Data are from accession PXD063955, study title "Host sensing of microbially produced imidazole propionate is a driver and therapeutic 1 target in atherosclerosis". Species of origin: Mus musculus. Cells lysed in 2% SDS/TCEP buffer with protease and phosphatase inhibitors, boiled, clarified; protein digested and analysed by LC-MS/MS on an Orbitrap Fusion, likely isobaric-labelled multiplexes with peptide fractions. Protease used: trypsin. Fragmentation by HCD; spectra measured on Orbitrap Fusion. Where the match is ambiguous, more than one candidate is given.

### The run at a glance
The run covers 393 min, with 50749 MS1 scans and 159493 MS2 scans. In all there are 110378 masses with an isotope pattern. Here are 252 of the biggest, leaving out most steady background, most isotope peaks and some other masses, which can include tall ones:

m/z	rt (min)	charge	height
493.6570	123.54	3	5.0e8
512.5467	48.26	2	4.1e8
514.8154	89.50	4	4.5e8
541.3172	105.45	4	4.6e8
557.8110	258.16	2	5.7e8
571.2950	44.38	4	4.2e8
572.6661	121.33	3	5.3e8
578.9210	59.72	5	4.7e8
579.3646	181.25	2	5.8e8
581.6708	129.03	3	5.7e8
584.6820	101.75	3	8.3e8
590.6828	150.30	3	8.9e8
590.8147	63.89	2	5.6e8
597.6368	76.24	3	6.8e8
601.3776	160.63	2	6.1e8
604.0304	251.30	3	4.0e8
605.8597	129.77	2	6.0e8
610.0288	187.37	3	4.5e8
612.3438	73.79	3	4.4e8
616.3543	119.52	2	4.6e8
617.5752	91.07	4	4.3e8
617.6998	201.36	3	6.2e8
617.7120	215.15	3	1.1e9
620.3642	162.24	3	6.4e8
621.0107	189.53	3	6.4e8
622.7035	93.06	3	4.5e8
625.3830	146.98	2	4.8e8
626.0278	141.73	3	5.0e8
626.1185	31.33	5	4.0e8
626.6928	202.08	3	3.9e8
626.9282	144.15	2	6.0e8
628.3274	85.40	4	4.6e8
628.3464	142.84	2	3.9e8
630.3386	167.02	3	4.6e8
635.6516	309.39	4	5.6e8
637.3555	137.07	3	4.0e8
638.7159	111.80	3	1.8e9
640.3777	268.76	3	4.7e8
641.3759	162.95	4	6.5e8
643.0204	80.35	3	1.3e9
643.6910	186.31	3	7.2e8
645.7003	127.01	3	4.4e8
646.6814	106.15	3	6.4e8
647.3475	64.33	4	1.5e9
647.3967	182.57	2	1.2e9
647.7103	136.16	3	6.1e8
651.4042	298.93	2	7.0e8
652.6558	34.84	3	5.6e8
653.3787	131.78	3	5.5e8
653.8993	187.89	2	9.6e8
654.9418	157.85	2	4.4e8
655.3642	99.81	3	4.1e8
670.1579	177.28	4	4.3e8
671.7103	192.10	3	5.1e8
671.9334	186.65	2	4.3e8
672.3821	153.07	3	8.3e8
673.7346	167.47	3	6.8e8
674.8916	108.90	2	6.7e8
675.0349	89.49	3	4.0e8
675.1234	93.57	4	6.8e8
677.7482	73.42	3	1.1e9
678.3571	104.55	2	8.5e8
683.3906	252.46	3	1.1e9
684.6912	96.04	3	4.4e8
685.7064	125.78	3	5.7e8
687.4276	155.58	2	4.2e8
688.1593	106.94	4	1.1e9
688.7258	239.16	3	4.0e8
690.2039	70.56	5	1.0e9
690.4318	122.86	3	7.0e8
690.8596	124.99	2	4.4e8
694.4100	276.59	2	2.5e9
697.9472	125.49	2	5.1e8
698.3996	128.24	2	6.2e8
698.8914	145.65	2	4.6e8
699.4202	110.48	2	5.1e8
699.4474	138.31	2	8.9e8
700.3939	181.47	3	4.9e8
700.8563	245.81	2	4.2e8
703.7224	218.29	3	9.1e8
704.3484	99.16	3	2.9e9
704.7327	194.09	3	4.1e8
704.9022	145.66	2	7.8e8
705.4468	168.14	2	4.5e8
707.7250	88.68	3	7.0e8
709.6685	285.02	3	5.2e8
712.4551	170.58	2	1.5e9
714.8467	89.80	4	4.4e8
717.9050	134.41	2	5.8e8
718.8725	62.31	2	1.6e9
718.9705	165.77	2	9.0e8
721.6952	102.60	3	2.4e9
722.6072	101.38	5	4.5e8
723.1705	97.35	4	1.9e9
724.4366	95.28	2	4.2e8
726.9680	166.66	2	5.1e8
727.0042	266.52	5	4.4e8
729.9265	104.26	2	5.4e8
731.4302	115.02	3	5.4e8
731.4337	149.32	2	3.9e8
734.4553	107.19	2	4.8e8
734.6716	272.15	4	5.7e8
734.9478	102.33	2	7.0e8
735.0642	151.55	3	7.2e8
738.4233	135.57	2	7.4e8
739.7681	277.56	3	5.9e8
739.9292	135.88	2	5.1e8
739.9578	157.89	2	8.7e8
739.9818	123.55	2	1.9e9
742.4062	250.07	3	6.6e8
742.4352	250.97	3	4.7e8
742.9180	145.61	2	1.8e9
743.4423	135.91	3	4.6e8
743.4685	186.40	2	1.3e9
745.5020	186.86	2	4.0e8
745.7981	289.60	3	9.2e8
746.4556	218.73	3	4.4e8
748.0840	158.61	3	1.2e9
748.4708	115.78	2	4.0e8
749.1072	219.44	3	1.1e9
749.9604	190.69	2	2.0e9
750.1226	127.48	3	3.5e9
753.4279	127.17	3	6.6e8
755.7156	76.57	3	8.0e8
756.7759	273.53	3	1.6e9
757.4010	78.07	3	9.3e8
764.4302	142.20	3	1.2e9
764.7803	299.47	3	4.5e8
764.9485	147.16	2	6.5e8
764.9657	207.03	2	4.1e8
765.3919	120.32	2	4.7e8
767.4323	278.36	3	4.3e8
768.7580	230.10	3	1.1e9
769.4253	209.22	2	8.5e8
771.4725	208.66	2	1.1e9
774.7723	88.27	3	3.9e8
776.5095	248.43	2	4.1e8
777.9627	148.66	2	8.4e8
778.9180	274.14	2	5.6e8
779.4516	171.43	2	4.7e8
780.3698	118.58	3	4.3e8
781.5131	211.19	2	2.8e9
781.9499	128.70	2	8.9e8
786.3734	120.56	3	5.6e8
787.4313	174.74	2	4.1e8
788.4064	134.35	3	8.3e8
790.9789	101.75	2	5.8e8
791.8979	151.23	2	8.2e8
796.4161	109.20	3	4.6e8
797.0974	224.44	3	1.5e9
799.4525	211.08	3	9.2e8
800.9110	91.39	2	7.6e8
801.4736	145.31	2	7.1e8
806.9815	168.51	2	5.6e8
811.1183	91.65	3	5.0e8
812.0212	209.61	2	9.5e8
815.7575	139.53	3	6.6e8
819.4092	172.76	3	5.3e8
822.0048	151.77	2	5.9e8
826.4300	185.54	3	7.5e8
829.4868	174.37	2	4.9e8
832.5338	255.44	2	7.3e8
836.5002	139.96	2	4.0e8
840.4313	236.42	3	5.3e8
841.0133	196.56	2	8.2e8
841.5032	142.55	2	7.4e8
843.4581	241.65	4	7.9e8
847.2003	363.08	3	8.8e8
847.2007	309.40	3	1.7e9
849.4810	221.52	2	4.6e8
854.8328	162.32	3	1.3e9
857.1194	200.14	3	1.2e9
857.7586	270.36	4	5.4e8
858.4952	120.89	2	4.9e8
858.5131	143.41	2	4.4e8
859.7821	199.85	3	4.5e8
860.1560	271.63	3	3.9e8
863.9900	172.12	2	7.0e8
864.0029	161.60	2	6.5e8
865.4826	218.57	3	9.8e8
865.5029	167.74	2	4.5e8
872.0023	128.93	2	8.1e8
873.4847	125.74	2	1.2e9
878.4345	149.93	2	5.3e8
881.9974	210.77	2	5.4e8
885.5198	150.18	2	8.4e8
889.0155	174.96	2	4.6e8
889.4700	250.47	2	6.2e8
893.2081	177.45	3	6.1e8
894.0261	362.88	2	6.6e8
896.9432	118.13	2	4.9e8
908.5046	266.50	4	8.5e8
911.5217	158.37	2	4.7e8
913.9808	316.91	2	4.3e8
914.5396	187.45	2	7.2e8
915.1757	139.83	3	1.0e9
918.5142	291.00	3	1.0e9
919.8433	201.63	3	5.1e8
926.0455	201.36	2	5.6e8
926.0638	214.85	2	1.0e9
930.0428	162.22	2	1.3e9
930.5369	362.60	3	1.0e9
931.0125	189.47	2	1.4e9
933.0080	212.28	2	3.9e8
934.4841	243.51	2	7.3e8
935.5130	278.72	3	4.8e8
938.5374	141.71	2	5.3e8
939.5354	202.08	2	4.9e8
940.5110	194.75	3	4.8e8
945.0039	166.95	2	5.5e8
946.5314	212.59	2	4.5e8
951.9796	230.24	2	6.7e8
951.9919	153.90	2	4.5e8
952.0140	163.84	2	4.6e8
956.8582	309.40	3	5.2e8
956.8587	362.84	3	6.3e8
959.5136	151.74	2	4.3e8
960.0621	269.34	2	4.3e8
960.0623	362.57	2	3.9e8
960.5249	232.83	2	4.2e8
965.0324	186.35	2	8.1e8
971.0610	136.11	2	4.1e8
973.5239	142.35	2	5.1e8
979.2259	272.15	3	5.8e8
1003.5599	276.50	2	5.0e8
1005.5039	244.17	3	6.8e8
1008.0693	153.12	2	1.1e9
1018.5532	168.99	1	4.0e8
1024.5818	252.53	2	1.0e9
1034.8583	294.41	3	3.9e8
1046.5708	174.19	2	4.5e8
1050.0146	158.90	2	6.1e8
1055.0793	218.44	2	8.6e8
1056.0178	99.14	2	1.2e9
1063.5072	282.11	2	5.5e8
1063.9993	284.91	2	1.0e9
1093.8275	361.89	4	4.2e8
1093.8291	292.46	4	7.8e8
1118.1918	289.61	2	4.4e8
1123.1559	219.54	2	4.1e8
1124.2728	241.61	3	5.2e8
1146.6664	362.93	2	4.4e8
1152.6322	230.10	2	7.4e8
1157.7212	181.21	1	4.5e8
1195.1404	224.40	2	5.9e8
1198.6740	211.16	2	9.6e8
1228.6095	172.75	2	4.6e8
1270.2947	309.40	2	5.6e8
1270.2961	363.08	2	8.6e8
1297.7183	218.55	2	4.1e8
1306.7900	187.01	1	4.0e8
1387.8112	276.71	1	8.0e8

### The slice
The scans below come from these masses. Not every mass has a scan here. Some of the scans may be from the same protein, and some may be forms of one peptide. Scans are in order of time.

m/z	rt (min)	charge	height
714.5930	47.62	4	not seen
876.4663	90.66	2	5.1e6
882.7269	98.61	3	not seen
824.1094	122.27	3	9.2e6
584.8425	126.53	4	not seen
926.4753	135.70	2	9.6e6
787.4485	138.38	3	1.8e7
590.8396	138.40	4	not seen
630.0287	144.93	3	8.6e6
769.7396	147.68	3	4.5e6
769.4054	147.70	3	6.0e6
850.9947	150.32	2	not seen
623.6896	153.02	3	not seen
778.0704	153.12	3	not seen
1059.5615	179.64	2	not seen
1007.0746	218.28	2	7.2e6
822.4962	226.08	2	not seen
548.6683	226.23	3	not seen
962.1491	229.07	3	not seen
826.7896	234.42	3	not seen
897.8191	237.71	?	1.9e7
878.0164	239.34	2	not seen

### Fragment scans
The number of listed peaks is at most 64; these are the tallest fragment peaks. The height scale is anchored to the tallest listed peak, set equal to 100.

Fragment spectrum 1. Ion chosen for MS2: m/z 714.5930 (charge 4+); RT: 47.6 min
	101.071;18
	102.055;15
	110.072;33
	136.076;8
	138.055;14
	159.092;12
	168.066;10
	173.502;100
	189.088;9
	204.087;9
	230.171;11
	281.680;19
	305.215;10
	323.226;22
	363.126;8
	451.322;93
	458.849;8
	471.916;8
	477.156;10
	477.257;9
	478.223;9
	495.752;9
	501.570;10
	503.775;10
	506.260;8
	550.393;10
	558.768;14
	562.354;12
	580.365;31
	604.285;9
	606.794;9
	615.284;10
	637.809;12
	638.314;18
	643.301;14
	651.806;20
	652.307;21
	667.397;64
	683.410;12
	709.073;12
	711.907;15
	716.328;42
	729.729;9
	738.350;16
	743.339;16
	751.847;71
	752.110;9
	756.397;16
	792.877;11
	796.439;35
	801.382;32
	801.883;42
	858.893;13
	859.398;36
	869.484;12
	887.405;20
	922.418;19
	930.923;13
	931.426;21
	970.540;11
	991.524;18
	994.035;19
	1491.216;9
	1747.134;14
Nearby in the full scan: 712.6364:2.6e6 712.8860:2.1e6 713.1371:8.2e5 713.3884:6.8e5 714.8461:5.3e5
Matched peaks: y1 +K[TMTpro] 451.32, y2 +E 580.37, y3 +S 667.40, y4 +E 796.44, b7²⁺ 558.77, b8²⁺ +W 651.81, b9²⁺ +E 716.33, b10²⁺ +A 751.85, b11²⁺ +V 801.38, b12²⁺ +D 858.89, b13²⁺ +G 887.41, b14²⁺ +S 930.92, y2-H2O 562.35, y2-H2O²⁺ 281.68, b8-NH3²⁺ 643.30, b10-NH3²⁺ 743.34, imm(Q) 101.07, imm(E) 102.06, imm(H) 110.07, imm(W) 159.09, intact tag 305.22, b8²⁺ iso1 652.31, b11²⁺ iso1 801.88, b14²⁺ iso1 931.43
Sequences that fit:
#1 [TMTpro]-HSESEQNWEAVDGSQAESEK[TMTpro] (0.99)

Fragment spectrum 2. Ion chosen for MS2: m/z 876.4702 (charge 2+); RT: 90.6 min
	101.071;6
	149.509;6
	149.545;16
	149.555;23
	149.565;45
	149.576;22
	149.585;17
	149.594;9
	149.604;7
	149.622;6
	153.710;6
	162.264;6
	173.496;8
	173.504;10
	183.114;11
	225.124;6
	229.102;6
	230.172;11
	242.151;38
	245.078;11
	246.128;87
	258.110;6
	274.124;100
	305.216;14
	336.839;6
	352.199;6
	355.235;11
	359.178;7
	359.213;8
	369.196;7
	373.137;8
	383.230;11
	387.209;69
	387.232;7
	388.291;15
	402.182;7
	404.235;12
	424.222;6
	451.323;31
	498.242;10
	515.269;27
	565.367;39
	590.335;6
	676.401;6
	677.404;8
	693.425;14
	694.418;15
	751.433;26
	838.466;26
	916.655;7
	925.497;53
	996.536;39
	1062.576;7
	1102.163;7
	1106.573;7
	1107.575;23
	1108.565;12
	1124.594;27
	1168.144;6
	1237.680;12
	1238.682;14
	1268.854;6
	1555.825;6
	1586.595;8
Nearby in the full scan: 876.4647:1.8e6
Matched peaks: y1 +K[TMTpro] 451.32, y2 +N 565.37, y4 +GE 751.43, y5 +S 838.47, y6 +S 925.50, y7 +A 996.54, y8 +Q 1124.59, y9 +I 1237.68, b2 +C[Carbamidomethyl]L 274.12, b3 +L 387.21, b4 +Q 515.27, y3-H2O 676.40, y8-NH3 1107.58, b3-H2O 369.20, b4-NH3 498.24, a2 246.13, a3 359.21, int. LQ 242.15, int. LLQ 355.24, imm(Q) 101.07, intact tag 305.22, y9 iso1 1238.68
Sequences that fit:
#1 C[Carbamidomethyl]LLQIQASSGENK[TMTpro] (0.99)

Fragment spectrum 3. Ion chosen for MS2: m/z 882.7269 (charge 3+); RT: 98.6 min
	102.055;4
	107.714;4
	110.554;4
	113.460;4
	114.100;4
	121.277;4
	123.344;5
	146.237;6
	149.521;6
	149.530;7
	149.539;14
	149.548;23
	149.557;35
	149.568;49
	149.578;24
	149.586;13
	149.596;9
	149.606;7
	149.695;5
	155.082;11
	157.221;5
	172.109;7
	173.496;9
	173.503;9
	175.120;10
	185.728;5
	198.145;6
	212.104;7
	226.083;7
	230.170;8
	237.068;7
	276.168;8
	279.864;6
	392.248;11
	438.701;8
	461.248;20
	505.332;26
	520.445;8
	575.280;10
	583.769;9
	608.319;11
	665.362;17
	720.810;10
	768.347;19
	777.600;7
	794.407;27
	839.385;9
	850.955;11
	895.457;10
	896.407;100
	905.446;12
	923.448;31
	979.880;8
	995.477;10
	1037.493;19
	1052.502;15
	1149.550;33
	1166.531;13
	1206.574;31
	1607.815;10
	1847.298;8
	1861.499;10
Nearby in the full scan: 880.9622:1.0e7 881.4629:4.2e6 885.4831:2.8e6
Matched peaks: y1 +R 175.12, y2 +T 276.17, y4 +GQ 461.25, y5 +F 608.32, y6 +C[Carbamidomethyl] 768.35, y7 +A 839.39, y8 +G 896.41, y9 +V 995.48, y10 +G 1052.50, y11 +P 1149.55, y11²⁺ 575.28, y12 +G 1206.57, b1 +[TMTpro]-S 392.25, b2 +I 505.33, b3 +C[Carbamidomethyl] 665.36, b4 +E 794.41, b5 +E 923.45, b6 +N 1037.49, b7 +E 1166.53, b5-H2O 905.45, a5 895.46, int. GP 155.08, int. GPG 212.10, imm(E) 102.06
Sequences that fit:
#1 [TMTpro]-SIC[Carbamidomethyl]EENENC[Carbamidomethyl]GPGVGAC[Carbamidomethyl]FGQTR (0.99)

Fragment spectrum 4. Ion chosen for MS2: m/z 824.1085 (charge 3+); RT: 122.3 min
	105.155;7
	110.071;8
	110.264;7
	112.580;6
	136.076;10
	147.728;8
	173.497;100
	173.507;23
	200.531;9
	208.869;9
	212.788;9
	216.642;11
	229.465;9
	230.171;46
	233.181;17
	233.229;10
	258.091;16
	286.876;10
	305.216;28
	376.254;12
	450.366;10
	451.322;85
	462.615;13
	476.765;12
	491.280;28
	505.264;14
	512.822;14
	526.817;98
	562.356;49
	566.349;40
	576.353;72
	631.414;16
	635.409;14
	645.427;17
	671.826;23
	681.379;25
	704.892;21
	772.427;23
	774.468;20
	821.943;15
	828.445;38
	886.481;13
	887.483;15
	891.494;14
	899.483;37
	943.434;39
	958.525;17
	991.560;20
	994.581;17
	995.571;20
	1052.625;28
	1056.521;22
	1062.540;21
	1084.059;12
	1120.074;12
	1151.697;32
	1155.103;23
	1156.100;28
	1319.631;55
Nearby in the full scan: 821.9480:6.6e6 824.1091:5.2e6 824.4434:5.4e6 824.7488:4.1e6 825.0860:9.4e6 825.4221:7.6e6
Matched peaks: y1 +K[TMTpro] 451.32, y2 +D 566.35, y3 +D 681.38, y4 +F 828.45, y5 +A 899.48, y6 +Y 1062.54, y8 +PC[Carbamidomethyl] 1319.63, b1 +[TMTpro]-A 376.25, b2 +D 491.28, b4 +K[TMTpro]E 1052.63, b4²⁺ 526.82, b5 +V 1151.70, b5²⁺ 576.35, b7²⁺ +PC[Carbamidomethyl] 704.89, b9²⁺ +YA 821.94, b10-H2O²⁺ 886.48, int. PC[Carbamidomethyl] 258.09, int. K[TMTpro]E 562.36, imm(Y) 136.08, intact tag 305.22
Sequences that fit:
#1 [TMTpro]-ADK[TMTpro]EVPC[Carbamidomethyl]YAFDDK[TMTpro] (0.99)

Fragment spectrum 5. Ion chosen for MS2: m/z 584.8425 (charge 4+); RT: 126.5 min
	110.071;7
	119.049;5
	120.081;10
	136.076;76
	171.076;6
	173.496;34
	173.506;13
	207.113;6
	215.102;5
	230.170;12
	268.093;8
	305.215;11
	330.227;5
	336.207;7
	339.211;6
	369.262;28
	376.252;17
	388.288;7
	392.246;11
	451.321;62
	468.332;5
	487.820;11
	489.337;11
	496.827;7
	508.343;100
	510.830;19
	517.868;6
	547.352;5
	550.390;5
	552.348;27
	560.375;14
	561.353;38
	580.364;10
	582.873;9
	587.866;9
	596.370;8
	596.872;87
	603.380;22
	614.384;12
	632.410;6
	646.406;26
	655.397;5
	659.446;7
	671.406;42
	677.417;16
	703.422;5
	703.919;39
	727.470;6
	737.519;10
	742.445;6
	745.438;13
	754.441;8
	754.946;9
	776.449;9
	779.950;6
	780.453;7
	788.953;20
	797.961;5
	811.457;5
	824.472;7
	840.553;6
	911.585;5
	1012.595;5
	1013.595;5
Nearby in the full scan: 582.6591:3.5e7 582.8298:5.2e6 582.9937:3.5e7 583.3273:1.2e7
Matched peaks: y1 +K[TMTpro] 451.32, y2 +G 508.34, y3 +Y 671.41, y3²⁺ 336.21, y4 +A 742.45, b1 +[TMTpro]-K[TMTpro] 737.52, b1²⁺ 369.26, b3²⁺ +PW 510.83, b4²⁺ +T 561.35, b5²⁺ +A 596.87, b6²⁺ +V 646.41, b7²⁺ +D 703.92, b8²⁺ +T 754.44, b9²⁺ +S 797.96, y5-H2O 811.46, b4-H2O²⁺ 552.35, b5-H2O²⁺ 587.87, b8-H2O²⁺ 745.44, b9-H2O²⁺ 788.95, b10-H2O²⁺ 824.47, int. VD 215.10, imm(Y) 136.08, intact tag 305.22, b8²⁺ iso1 754.95
Sequences that fit:
#1 [TMTpro]-K[TMTpro]PWTAVDTSAYGK[TMTpro] (0.99)

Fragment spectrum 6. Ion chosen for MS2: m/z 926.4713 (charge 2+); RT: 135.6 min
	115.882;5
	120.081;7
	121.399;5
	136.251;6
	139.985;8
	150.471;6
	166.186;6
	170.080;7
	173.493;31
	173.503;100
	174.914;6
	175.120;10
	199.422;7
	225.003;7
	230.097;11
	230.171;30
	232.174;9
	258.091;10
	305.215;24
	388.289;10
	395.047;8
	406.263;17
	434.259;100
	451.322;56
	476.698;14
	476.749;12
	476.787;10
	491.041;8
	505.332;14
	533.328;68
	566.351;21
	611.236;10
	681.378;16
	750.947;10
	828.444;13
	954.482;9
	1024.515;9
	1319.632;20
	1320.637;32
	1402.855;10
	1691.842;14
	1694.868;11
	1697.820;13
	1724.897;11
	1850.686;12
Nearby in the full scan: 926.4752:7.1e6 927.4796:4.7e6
Relative to scan 4, this peptide measures about 618.38 Da lighter. Recurring here: scan 4's y1, y2, y3, y4 and y8. Moved by the same mass: scan 4's b4 to 434.26 (b1 here), b5 to 533.33 (b2 here).
Matched peaks: y1 +K[TMTpro] 451.32, y2 +D 566.35, y3 +D 681.38, y4 +F 828.44, y8 1319.63, b1 +[TMTpro]-E 434.26, b2 +V 533.33, b6 1024.52, a1 406.26, a2 505.33, int. PC[Carbamidomethyl]-CO 230.10, int. PC[Carbamidomethyl] 258.09, imm(F) 120.08, intact tag 305.22, y8 iso1 1320.64
Sequences that fit:
#1 [TMTpro]-EVPC[Carbamidomethyl]YAFDDK[TMTpro] (0.90)

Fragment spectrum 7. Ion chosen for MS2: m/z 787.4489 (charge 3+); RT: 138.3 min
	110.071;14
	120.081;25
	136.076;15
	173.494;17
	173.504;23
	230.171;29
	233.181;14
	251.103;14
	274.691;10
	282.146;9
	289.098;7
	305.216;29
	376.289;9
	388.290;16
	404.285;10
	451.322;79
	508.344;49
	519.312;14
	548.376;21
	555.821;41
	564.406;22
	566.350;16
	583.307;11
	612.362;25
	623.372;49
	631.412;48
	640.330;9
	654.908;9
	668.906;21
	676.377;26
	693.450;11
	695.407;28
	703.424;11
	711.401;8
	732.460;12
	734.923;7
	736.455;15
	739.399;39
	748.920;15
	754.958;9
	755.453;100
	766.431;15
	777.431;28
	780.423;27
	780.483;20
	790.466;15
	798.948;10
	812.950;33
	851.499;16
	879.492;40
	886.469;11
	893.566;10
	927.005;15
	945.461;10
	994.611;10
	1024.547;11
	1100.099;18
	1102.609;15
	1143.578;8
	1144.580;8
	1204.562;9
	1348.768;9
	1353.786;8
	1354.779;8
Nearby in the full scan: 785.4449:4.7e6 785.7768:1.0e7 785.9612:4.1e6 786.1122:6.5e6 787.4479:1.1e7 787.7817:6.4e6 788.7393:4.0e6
Matched peaks: y1 +K[TMTpro] 451.32, y2 +G 508.34, y3 +N[Deamidated] 623.37, y4 +I 736.46, y7 +C[Carbamidomethyl]GA 1024.55, b4²⁺ 555.82, b5²⁺ +L 612.36, b6²⁺ +L 668.91, b7²⁺ +C[Carbamidomethyl] 748.92, b8²⁺ +G 777.43, b9²⁺ +A 812.95, b11²⁺ +IN[Deamidated] 927.01, y5-NH3 790.47, int. C[Carbamidomethyl]GA 289.10, intact tag 305.22
Sequences that fit:
#1 [TMTpro]-EK[TMTpro]EDLLC[Carbamidomethyl]GAIN[Deamidated]GK[TMTpro] (0.99)

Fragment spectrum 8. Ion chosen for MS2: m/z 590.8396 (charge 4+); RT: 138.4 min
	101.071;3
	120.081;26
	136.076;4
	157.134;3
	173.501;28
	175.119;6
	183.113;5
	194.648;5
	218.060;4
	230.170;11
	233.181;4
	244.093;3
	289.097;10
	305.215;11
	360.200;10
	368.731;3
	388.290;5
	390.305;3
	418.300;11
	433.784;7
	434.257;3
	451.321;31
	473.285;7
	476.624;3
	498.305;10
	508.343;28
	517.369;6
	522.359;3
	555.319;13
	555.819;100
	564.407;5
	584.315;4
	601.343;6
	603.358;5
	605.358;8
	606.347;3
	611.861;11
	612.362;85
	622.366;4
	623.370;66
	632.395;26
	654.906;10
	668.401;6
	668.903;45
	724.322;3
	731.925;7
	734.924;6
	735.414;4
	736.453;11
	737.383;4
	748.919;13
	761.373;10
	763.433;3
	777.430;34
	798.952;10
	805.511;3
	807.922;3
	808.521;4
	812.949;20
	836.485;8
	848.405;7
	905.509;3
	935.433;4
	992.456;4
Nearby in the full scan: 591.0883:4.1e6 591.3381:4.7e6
Same neutral mass as scan 7, at another charge and at about the same time. The peaks in common include that scan's b6²⁺, b7²⁺, b8²⁺, b9²⁺, y1, y2, y3 and y4.
Matched peaks: y1 +K[TMTpro] 451.32, y2 +G 508.34, y3 +N[Deamidated] 623.37, y4 +I 736.45, y4²⁺ 368.73, b1 +[TMTpro]-E 434.26, b2²⁺ +K[TMTpro] 433.78, b3²⁺ +E 498.31, b4²⁺ +D 555.82, b5²⁺ +L 612.36, b6²⁺ +L 668.90, b7²⁺ +C[Carbamidomethyl] 748.92, b8²⁺ +G 777.43, b9²⁺ +A 812.95, y3-H2O 605.36, y3-NH3 606.35, b5-H2O²⁺ 603.36, int. C[Carbamidomethyl]G 218.06, int. C[Carbamidomethyl]GA 289.10, intact tag 305.22
Sequences that fit:
#1 [TMTpro]-EK[TMTpro]EDLLC[Carbamidomethyl]GAIN[Deamidated]GK[TMTpro] (0.90)

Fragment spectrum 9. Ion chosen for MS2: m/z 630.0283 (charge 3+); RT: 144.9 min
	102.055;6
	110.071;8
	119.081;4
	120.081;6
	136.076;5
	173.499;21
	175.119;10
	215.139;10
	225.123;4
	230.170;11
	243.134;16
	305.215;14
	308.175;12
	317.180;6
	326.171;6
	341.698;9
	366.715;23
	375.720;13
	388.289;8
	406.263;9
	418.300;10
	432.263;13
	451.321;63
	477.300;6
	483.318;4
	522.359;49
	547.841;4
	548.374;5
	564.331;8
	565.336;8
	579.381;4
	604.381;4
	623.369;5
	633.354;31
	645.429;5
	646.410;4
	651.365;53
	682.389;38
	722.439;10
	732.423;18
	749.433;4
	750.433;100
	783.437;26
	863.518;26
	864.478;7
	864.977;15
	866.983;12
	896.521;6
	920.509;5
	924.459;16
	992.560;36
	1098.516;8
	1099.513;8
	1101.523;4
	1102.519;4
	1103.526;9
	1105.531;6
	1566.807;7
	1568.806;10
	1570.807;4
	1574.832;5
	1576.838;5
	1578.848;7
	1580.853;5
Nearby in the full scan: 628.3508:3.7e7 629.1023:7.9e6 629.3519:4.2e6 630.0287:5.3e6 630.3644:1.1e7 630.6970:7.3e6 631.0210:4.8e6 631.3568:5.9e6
Matched peaks: y1 +K[TMTpro] 451.32, y2 +A 522.36, y3 +C[Carbamidomethyl] 682.39, y3²⁺ 341.70, y4 +T 783.44, y5 +L 896.52, b1 +[TMTpro]-T 406.26, b2 +A 477.30, b3 +S 564.33, b4 +S 651.37, b5 +V 750.43, b6 +I 863.52, b7 +E 992.56, b4-H2O 633.35, b5-H2O 732.42, a4 623.37, a5 722.44, int. LT 215.14, int. IE-H2O 225.12, int. IE 243.13, imm(E) 102.06, intact tag 305.22
Sequences that fit:
#1 [TMTpro]-TASSVIELTC[Carbamidomethyl]AK[TMTpro] (0.99)

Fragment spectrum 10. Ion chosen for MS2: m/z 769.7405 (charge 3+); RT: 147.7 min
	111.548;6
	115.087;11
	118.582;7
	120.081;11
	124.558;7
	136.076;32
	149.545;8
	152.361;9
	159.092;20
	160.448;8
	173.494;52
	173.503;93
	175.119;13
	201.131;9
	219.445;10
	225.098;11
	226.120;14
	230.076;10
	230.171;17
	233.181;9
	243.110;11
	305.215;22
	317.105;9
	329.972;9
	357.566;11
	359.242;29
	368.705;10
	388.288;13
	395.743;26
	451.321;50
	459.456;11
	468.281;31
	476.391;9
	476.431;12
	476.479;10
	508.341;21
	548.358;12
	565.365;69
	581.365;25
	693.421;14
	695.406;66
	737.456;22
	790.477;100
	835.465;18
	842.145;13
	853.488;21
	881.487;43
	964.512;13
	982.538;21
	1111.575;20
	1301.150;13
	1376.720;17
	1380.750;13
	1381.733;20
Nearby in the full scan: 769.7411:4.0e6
Matched peaks: y1 +K[TMTpro] 451.32, y2 +G 508.34, y3 +G 565.37, y4 +Q 693.42, y5 +P 790.48, y5²⁺ 395.74, b1 +[TMTpro]-Y 468.28, b2 +I 581.37, b3 +N 695.41, b4 +W 881.49, b5 +T 982.54, b6 +E 1111.58, b5-H2O 964.51, a4 853.49, int. PQ 226.12, int. QN 243.11, imm(Y) 136.08, imm(W) 159.09, intact tag 305.22
Sequences that fit:
#1 [TMTpro]-YINWTEQNYPQGGK[TMTpro] with an M+1 precursor (0.98)

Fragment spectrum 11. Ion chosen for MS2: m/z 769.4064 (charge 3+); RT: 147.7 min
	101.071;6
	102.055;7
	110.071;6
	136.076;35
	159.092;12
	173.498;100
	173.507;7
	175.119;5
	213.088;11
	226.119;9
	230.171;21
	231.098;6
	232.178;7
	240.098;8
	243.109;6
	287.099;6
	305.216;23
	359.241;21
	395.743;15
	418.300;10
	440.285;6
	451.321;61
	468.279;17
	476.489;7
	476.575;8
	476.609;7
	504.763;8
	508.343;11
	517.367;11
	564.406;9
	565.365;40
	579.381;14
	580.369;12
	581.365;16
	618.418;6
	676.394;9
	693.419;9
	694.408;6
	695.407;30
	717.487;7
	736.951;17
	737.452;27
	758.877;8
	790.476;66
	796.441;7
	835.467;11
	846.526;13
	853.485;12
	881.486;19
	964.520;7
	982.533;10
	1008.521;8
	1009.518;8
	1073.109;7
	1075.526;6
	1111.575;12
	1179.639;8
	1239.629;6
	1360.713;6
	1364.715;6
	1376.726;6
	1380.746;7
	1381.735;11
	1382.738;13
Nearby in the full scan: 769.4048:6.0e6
Matched peaks: y1 +K[TMTpro] 451.32, y2 +G 508.34, y3 +G 565.37, y4 +Q 693.42, y5 +P 790.48, y5²⁺ 395.74, b1 +[TMTpro]-Y 468.28, b2 +I 581.37, b3 +N 695.41, b4 +W 881.49, b5 +T 982.53, b6 +E 1111.58, b7 +Q 1239.63, y4-NH3 676.39, b5-H2O 964.52, a1 440.29, int. TE-H2O 213.09, int. PQ 226.12, int. TE 231.10, int. QN 243.11, imm(Q) 101.07, imm(E) 102.06, imm(Y) 136.08, imm(W) 159.09, intact tag 305.22
Sequences that fit:
#1 [TMTpro]-YINWTEQNYPQGGK[TMTpro] (0.99)

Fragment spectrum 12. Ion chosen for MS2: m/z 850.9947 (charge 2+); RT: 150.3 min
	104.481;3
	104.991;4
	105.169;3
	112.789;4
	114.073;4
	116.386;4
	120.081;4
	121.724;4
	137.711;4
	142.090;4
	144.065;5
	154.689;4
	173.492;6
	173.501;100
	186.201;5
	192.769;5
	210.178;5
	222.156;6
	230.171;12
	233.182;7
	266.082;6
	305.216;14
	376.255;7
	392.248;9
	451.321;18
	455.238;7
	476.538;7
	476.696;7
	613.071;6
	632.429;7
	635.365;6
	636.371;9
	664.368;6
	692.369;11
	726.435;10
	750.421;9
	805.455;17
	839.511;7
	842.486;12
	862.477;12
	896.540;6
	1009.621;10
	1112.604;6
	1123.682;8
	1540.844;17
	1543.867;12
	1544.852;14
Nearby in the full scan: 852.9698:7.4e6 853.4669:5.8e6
Matched peaks: y1 +K[TMTpro] 451.32, y4 +SST 726.44, y5 +L 839.51, y6 +G 896.54, y7 +L 1009.62, b1 +[TMTpro]-S 392.25, b3 +WN 692.37, b4 +L 805.46, b5 +G 862.48, precursor-NH3²⁺ 842.49, intact tag 305.22
Sequences that fit:
#1 [TMTpro]-SWNLGLSSTK[TMTpro] (0.99)

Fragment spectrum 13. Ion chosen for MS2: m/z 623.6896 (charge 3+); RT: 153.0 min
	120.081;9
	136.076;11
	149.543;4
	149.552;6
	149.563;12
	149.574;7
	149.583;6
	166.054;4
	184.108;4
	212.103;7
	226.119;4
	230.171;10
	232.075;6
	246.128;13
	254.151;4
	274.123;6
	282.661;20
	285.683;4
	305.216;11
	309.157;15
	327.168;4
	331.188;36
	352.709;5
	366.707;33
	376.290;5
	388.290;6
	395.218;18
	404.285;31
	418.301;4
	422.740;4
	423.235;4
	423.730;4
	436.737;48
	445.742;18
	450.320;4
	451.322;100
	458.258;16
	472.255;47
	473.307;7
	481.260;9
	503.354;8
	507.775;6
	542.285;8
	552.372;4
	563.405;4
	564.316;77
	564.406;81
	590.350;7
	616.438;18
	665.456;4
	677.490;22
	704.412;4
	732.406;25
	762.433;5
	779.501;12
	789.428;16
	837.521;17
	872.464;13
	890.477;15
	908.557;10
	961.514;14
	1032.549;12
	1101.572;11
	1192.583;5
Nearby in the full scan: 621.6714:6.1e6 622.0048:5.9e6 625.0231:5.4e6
Matched peaks: y1 +K[TMTpro] 451.32, y2 +L 564.41, y3 +L 677.49, y4 +C[Carbamidomethyl] 837.52, y5 +A 908.56, b1 +[TMTpro]-V 404.29, b2 +C[Carbamidomethyl] 564.32, b4 +PA 732.41, b5 +G 789.43, b6 +T 890.48, b7 +A 961.51, b8 +A 1032.55, b9 +C[Carbamidomethyl] 1192.58, b6-H2O 872.46, a1 376.29, a4 704.41, int. PAG 226.12, int. AC[Carbamidomethyl] 232.08, int. C[Carbamidomethyl]L-CO 246.13, int. C[Carbamidomethyl]L 274.12, int. PAGT 327.17, intact tag 305.22
Sequences that fit:
#1 [TMTpro]-VC[Carbamidomethyl]PAGTAAC[Carbamidomethyl]LLK[TMTpro] (0.99)

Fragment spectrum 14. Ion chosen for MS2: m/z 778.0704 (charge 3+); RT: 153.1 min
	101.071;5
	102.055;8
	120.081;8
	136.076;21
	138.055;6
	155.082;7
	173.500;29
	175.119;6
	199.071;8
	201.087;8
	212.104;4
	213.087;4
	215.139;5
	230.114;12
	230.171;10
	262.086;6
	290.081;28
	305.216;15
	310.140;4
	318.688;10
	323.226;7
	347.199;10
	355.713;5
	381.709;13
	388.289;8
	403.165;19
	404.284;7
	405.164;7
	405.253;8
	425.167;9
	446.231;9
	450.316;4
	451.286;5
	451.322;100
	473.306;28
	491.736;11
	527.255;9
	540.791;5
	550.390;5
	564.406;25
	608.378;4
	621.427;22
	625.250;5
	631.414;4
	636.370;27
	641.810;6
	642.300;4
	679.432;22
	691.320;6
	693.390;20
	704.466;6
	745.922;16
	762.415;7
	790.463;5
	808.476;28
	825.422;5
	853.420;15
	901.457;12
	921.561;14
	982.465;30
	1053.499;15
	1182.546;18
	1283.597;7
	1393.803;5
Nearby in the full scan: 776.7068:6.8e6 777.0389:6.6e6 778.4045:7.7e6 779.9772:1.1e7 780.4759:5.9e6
Matched peaks: y1 +K[TMTpro] 451.32, y2 +I 564.41, y3 +D 679.43, y4 +E 808.48, y5 +I 921.56, b2 +[TMTpro]-PA 473.31, b3 +Y 636.37, b4 +G 693.39, b5 +C[Carbamidomethyl] 853.42, b6 +E 982.47, b7 +A 1053.50, b8 +E 1182.55, b9 +T 1283.60, y4-H2O 790.46, a3 608.38, a5 825.42, int. EA 201.09, int. TQ-H2O 212.10, int. TQ 230.11, int. C[Carbamidomethyl]E-CO 262.09, int. C[Carbamidomethyl]E 290.08, imm(Q) 101.07, imm(E) 102.06, imm(Y) 136.08, intact tag 305.22
Sequences that fit:
#1 [TMTpro]-PAYGC[Carbamidomethyl]EAETQIEDIK[TMTpro] (0.99)

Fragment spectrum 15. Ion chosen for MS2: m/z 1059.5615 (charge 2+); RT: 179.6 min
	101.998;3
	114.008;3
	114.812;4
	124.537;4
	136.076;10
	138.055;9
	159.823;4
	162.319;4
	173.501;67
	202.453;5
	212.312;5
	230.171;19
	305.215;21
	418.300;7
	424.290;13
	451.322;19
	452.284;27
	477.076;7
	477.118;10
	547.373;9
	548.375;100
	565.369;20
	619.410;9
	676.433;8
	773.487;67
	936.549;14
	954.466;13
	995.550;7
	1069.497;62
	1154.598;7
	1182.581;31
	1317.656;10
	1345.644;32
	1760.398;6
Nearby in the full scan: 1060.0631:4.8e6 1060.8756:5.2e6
Matched peaks: y1 +K[TMTpro] 451.32, y2 +P 548.38, y3 +A 619.41, y4 +G 676.43, y5 +P 773.49, y6 +Y 936.55, b1 +[TMTpro]-F 452.28, b2 +I 565.37, b5 +C[Carbamidomethyl]ND 954.47, b6 +D 1069.50, b7 +I 1182.58, b8 +Y 1345.64, a1 424.29, a8 1317.66, imm(Y) 136.08, intact tag 305.22
Sequences that fit:
#1 [TMTpro]-FIC[Carbamidomethyl]NDDIYPGAPK[TMTpro] (0.99)

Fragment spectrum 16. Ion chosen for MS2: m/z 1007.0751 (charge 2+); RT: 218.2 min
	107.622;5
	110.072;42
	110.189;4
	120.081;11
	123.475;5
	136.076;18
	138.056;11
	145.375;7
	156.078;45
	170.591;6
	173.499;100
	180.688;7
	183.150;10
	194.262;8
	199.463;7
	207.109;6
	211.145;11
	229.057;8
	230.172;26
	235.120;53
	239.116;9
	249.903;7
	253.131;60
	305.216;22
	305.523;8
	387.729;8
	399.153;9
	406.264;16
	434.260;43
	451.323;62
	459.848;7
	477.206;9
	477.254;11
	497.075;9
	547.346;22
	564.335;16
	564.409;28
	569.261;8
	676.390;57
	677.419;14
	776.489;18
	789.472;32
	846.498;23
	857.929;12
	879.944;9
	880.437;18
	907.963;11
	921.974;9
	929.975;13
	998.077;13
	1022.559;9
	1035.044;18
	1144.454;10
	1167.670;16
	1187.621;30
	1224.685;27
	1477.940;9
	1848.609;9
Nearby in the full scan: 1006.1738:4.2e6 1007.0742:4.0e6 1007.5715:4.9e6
Matched peaks: y1 +K[TMTpro] 451.32, y2 +I 564.41, y7 1167.67, y8 +G 1224.69, b1 +[TMTpro]-E 434.26, b2 +I 547.35, b3 +E 676.39, b4 +L 789.47, b5 +G 846.50, b8 +PED 1187.62, a1 406.26, precursor-H2O²⁺ 998.08, int. GPED 399.15, imm(Y) 136.08, intact tag 305.22
Sequences that fit:
#1 [TMTpro]-EIELGPEDYVIK[TMTpro] (0.99)

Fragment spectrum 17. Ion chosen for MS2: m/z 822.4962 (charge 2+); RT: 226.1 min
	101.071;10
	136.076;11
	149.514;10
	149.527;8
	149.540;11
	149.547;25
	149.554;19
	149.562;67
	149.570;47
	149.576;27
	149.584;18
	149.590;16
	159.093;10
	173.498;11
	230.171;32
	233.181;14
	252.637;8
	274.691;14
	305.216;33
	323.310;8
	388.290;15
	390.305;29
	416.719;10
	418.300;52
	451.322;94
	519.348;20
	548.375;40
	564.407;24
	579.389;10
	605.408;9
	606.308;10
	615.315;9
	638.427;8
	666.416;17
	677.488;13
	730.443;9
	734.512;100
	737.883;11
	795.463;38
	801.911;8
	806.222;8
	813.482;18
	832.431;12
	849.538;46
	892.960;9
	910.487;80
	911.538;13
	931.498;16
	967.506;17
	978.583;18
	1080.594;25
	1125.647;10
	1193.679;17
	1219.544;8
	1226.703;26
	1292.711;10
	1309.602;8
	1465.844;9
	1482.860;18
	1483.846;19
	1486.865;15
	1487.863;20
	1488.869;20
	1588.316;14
Matched peaks: y1 +K[TMTpro] 451.32, y2 +L 564.41, y3 +L 677.49, y4 +G 734.51, y5 +N[Deamidated] 849.54, y6 +E 978.58, y7 +F 1125.65, y8 +T 1226.70, b1 +[TMTpro]-L 418.30, b2 +T 519.35, b3 +F 666.42, b4 +E 795.46, b5 +N[Deamidated] 910.49, b6 +G 967.51, b7 +L 1080.59, b8 +L 1193.68, a1 390.31, a3 638.43, intact tag 305.22
Sequences that fit:
#1 [TMTpro]-LTFEN[Deamidated]GLLK[TMTpro] (0.99)

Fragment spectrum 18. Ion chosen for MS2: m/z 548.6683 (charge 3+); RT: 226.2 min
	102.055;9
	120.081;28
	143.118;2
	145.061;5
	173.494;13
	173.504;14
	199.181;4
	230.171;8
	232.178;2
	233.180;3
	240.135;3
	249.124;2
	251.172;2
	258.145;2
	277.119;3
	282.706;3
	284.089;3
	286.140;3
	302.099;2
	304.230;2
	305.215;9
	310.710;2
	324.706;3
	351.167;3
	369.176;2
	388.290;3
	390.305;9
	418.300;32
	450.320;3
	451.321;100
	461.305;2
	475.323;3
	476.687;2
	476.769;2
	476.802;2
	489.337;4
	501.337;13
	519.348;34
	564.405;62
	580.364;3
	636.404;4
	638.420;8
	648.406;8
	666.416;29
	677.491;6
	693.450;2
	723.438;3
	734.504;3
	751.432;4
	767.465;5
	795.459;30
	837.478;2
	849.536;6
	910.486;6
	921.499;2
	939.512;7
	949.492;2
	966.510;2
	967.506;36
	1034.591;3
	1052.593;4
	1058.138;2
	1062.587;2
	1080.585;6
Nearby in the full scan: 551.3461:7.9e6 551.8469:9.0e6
The same neutral mass as scan 17, in a different charge state and at about the same time. Recurring here: that scan's b4, b5, b6, b7, y1, y2, y3 and y5.
Matched peaks: y1 +K[TMTpro] 451.32, y2 +L 564.41, y2²⁺ 282.71, y3 +L 677.49, y5 +N[Deamidated]G 849.54, b1 +[TMTpro]-L 418.30, b2 +T 519.35, b3 +F 666.42, b4 +E 795.46, b5 +N[Deamidated] 910.49, b6 +G 967.51, b7 +L 1080.59, b2-H2O 501.34, b3-H2O 648.41, b6-H2O 949.49, b7-H2O 1062.59, a1 390.31, a3 638.42, a4 767.47, a6 939.51, a7 1052.59, int. TF 249.12, int. FE 277.12, int. EN[Deamidated]G-H2O 284.09, int. N[Deamidated]GL 286.14, int. EN[Deamidated]G 302.10, imm(E) 102.06, imm(F) 120.08, intact tag 305.22
Sequences that fit:
#1 [TMTpro]-LTFEN[Deamidated]GLLK[TMTpro] (0.99)

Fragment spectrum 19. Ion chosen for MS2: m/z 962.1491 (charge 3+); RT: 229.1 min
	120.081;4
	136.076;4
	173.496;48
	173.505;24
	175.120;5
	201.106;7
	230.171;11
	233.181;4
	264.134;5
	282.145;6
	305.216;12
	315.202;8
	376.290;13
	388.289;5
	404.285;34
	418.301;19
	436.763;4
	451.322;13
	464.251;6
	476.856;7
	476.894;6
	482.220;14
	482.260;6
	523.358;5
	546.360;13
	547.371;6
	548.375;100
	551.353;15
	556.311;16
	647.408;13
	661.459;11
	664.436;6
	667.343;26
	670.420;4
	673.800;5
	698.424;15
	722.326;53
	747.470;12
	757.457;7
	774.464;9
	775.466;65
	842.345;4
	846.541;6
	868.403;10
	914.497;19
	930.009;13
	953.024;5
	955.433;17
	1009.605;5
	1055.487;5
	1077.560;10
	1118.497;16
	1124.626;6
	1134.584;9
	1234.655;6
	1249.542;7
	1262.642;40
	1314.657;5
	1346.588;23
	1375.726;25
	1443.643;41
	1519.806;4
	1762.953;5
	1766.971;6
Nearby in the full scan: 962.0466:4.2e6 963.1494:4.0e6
Matched peaks: y1 +R 175.12, y3 +C[Carbamidomethyl]F 482.22, y7 868.40, y8 +S 955.43, y9 +Y 1118.50, y10 +M 1249.54, y11 +P 1346.59, y11²⁺ 673.80, y12 +P 1443.64, y12²⁺ 722.33, y19²⁺ 1055.49, b1 +[TMTpro]-L 418.30, b2 +Q 546.36, b3 +T 647.41, b4 +Q 775.47, b4-H2O 757.46, a4 747.47, int. PPS-H2O 264.13, int. PPS 282.15, int. PPSLS 482.26, imm(F) 120.08, imm(Y) 136.08, intact tag 305.22
Sequences that fit:
#1 [TMTpro]-LQTQPPSLSGQPPMYSGTLDC[Carbamidomethyl]FR (0.99)
Probably mixed in: [TMTpro]-VFFTDYGQIPK[TMTpro]/2 at m/z 962.05, with y1 451.32, y2 548.38, b2 551.35, y3 661.46, b3 698.42, y5 846.54, b5 914.50, y6 1009.61, b6 1077.56, y7 1124.63, b7 1134.58, b8 1262.64, b9 1375.73

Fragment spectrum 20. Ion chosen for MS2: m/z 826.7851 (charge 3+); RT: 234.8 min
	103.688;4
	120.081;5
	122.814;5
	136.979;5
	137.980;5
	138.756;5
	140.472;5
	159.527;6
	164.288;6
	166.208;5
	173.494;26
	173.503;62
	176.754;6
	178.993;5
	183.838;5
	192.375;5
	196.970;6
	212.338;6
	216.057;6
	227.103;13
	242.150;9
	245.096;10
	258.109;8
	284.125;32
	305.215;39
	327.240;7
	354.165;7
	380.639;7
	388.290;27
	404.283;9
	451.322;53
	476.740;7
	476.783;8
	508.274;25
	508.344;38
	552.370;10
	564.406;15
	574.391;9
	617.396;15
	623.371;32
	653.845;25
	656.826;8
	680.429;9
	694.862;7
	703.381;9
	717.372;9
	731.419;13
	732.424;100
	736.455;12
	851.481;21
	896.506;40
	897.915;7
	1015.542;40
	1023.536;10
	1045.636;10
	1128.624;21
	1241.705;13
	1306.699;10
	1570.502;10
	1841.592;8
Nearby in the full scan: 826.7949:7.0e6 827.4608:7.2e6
Matched peaks: y1 +K[TMTpro] 451.32, y2 +G 508.34, y3 +D 623.37, y4 +L 736.46, y5 +D 851.48, b4 617.40, b5 +D 732.42, b8 +PEG 1015.54, b9 +L 1128.62, b10 +L 1241.71, int. AAD 258.11, int. ADP 284.13, intact tag 305.22
Sequences that fit:
#1 [TMTpro]-GIAADPEGLLQEEDLDGK[TMTpro] (0.90)

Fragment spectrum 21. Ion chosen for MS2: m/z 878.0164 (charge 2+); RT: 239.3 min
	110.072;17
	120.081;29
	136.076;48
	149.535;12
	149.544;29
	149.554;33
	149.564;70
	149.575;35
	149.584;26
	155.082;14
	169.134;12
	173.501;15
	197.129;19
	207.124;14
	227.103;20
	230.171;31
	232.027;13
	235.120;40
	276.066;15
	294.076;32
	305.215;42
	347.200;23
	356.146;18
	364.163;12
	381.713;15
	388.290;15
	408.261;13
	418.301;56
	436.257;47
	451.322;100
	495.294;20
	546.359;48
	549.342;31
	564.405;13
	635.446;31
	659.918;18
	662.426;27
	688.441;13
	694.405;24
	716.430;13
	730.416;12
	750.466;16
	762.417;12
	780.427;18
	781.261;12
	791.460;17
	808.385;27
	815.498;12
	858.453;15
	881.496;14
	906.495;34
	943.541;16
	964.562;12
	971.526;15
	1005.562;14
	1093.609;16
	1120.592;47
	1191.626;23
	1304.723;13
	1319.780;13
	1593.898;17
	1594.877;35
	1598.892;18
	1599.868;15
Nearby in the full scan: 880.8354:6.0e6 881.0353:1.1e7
Matched peaks: y1 +K[TMTpro] 451.32, y2 +L 564.41, y3 +A 635.45, y4 +D 750.47, y6 +DV 964.56, y7 +E 1093.61, y9 +LI 1319.78, b1 +[TMTpro]-M 436.26, b2 +L 549.34, b3 +I 662.43, b4 +E 791.46, b5 +D 906.50, b6 +V 1005.56, b7 +D 1120.59, b8 +A 1191.63, b9 +L 1304.72, a1 408.26, intact tag 305.22
Sequences that fit:
#1 [TMTpro]-MLIEDVDALK[TMTpro] (0.99)

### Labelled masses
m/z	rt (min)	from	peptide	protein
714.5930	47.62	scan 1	[TMTpro]-HSESEQNWEAVDGSQAESEK[TMTpro]	Igf2r
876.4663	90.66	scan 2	C[Carbamidomethyl]LLQIQASSGENK[TMTpro]	Slc25a20
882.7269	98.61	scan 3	[TMTpro]-SIC[Carbamidomethyl]EENENC[Carbamidomethyl]GPGVGAC[Carbamidomethyl]FGQTR	Igf2r
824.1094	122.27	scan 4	[TMTpro]-ADK[TMTpro]EVPC[Carbamidomethyl]YAFDDK[TMTpro]	Igf2r
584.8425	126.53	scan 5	[TMTpro]-K[TMTpro]PWTAVDTSAYGK[TMTpro]	Igf2r
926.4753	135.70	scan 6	[TMTpro]-EVPC[Carbamidomethyl]YAFDDK[TMTpro]	Igf2r
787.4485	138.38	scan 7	[TMTpro]-EK[TMTpro]EDLLC[Carbamidomethyl]GAIN[Deamidated]GK[TMTpro]	Igf2r
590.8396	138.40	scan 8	[TMTpro]-EK[TMTpro]EDLLC[Carbamidomethyl]GAIN[Deamidated]GK[TMTpro]	Igf2r
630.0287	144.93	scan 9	[TMTpro]-TASSVIELTC[Carbamidomethyl]AK[TMTpro]	Igf2r
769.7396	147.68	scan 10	[TMTpro]-YINWTEQNYPQGGK[TMTpro] with an M+1 precursor	Bub1b
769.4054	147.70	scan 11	[TMTpro]-YINWTEQNYPQGGK[TMTpro]	Bub1b
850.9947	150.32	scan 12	[TMTpro]-SWNLGLSSTK[TMTpro]	Igf2r
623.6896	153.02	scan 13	[TMTpro]-VC[Carbamidomethyl]PAGTAAC[Carbamidomethyl]LLK[TMTpro]	Igf2r
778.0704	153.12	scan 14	[TMTpro]-PAYGC[Carbamidomethyl]EAETQIEDIK[TMTpro]	Igf2r
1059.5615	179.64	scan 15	[TMTpro]-FIC[Carbamidomethyl]NDDIYPGAPK[TMTpro]	Igf2r
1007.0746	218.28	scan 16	[TMTpro]-EIELGPEDYVIK[TMTpro]	Bub1b
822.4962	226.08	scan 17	[TMTpro]-LTFEN[Deamidated]GLLK[TMTpro]	Igf2r
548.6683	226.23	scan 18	[TMTpro]-LTFEN[Deamidated]GLLK[TMTpro]	Igf2r
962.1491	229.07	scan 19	[TMTpro]-LQTQPPSLSGQPPMYSGTLDC[Carbamidomethyl]FR	Slc25a20
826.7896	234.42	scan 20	[TMTpro]-GIAADPEGLLQEEDLDGK[TMTpro]	Bub1b
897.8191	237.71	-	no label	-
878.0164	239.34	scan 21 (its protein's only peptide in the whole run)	[TMTpro]-MLIEDVDALK[TMTpro]	Rbm27 (rests on one peptide)

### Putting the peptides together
- Scans 1, 3, 4, 5, 6, 7, 8, 9, 12, 13, 14, 15, 17 and 18: 12 peptides of Cation-independent mannose-6-phosphate receptor (Igf2r, Q07113). These scans cover residues 163-175, 222-233, 464-476, 487-506, 681-690, 977-991, 1033-1045, 1097-1109, 1295-1303, 1544-1564 and 2080-2091 of its 2483 residues.
- Scans 2 and 19: 2 peptides of Mitochondrial carnitine/acylcarnitine carrier protein (Slc25a20, Q9Z2Z6). These scans cover residues 38-60 and 136-148 of its 301 residues.
- Scans 10, 11, 16 and 20: 3 peptides of Mitotic checkpoint serine/threonine-protein kinase BUB1 beta (Bub1b, Q9Z1S0). These scans cover residues 75-88, 623-640 and 747-758 of its 1052 residues.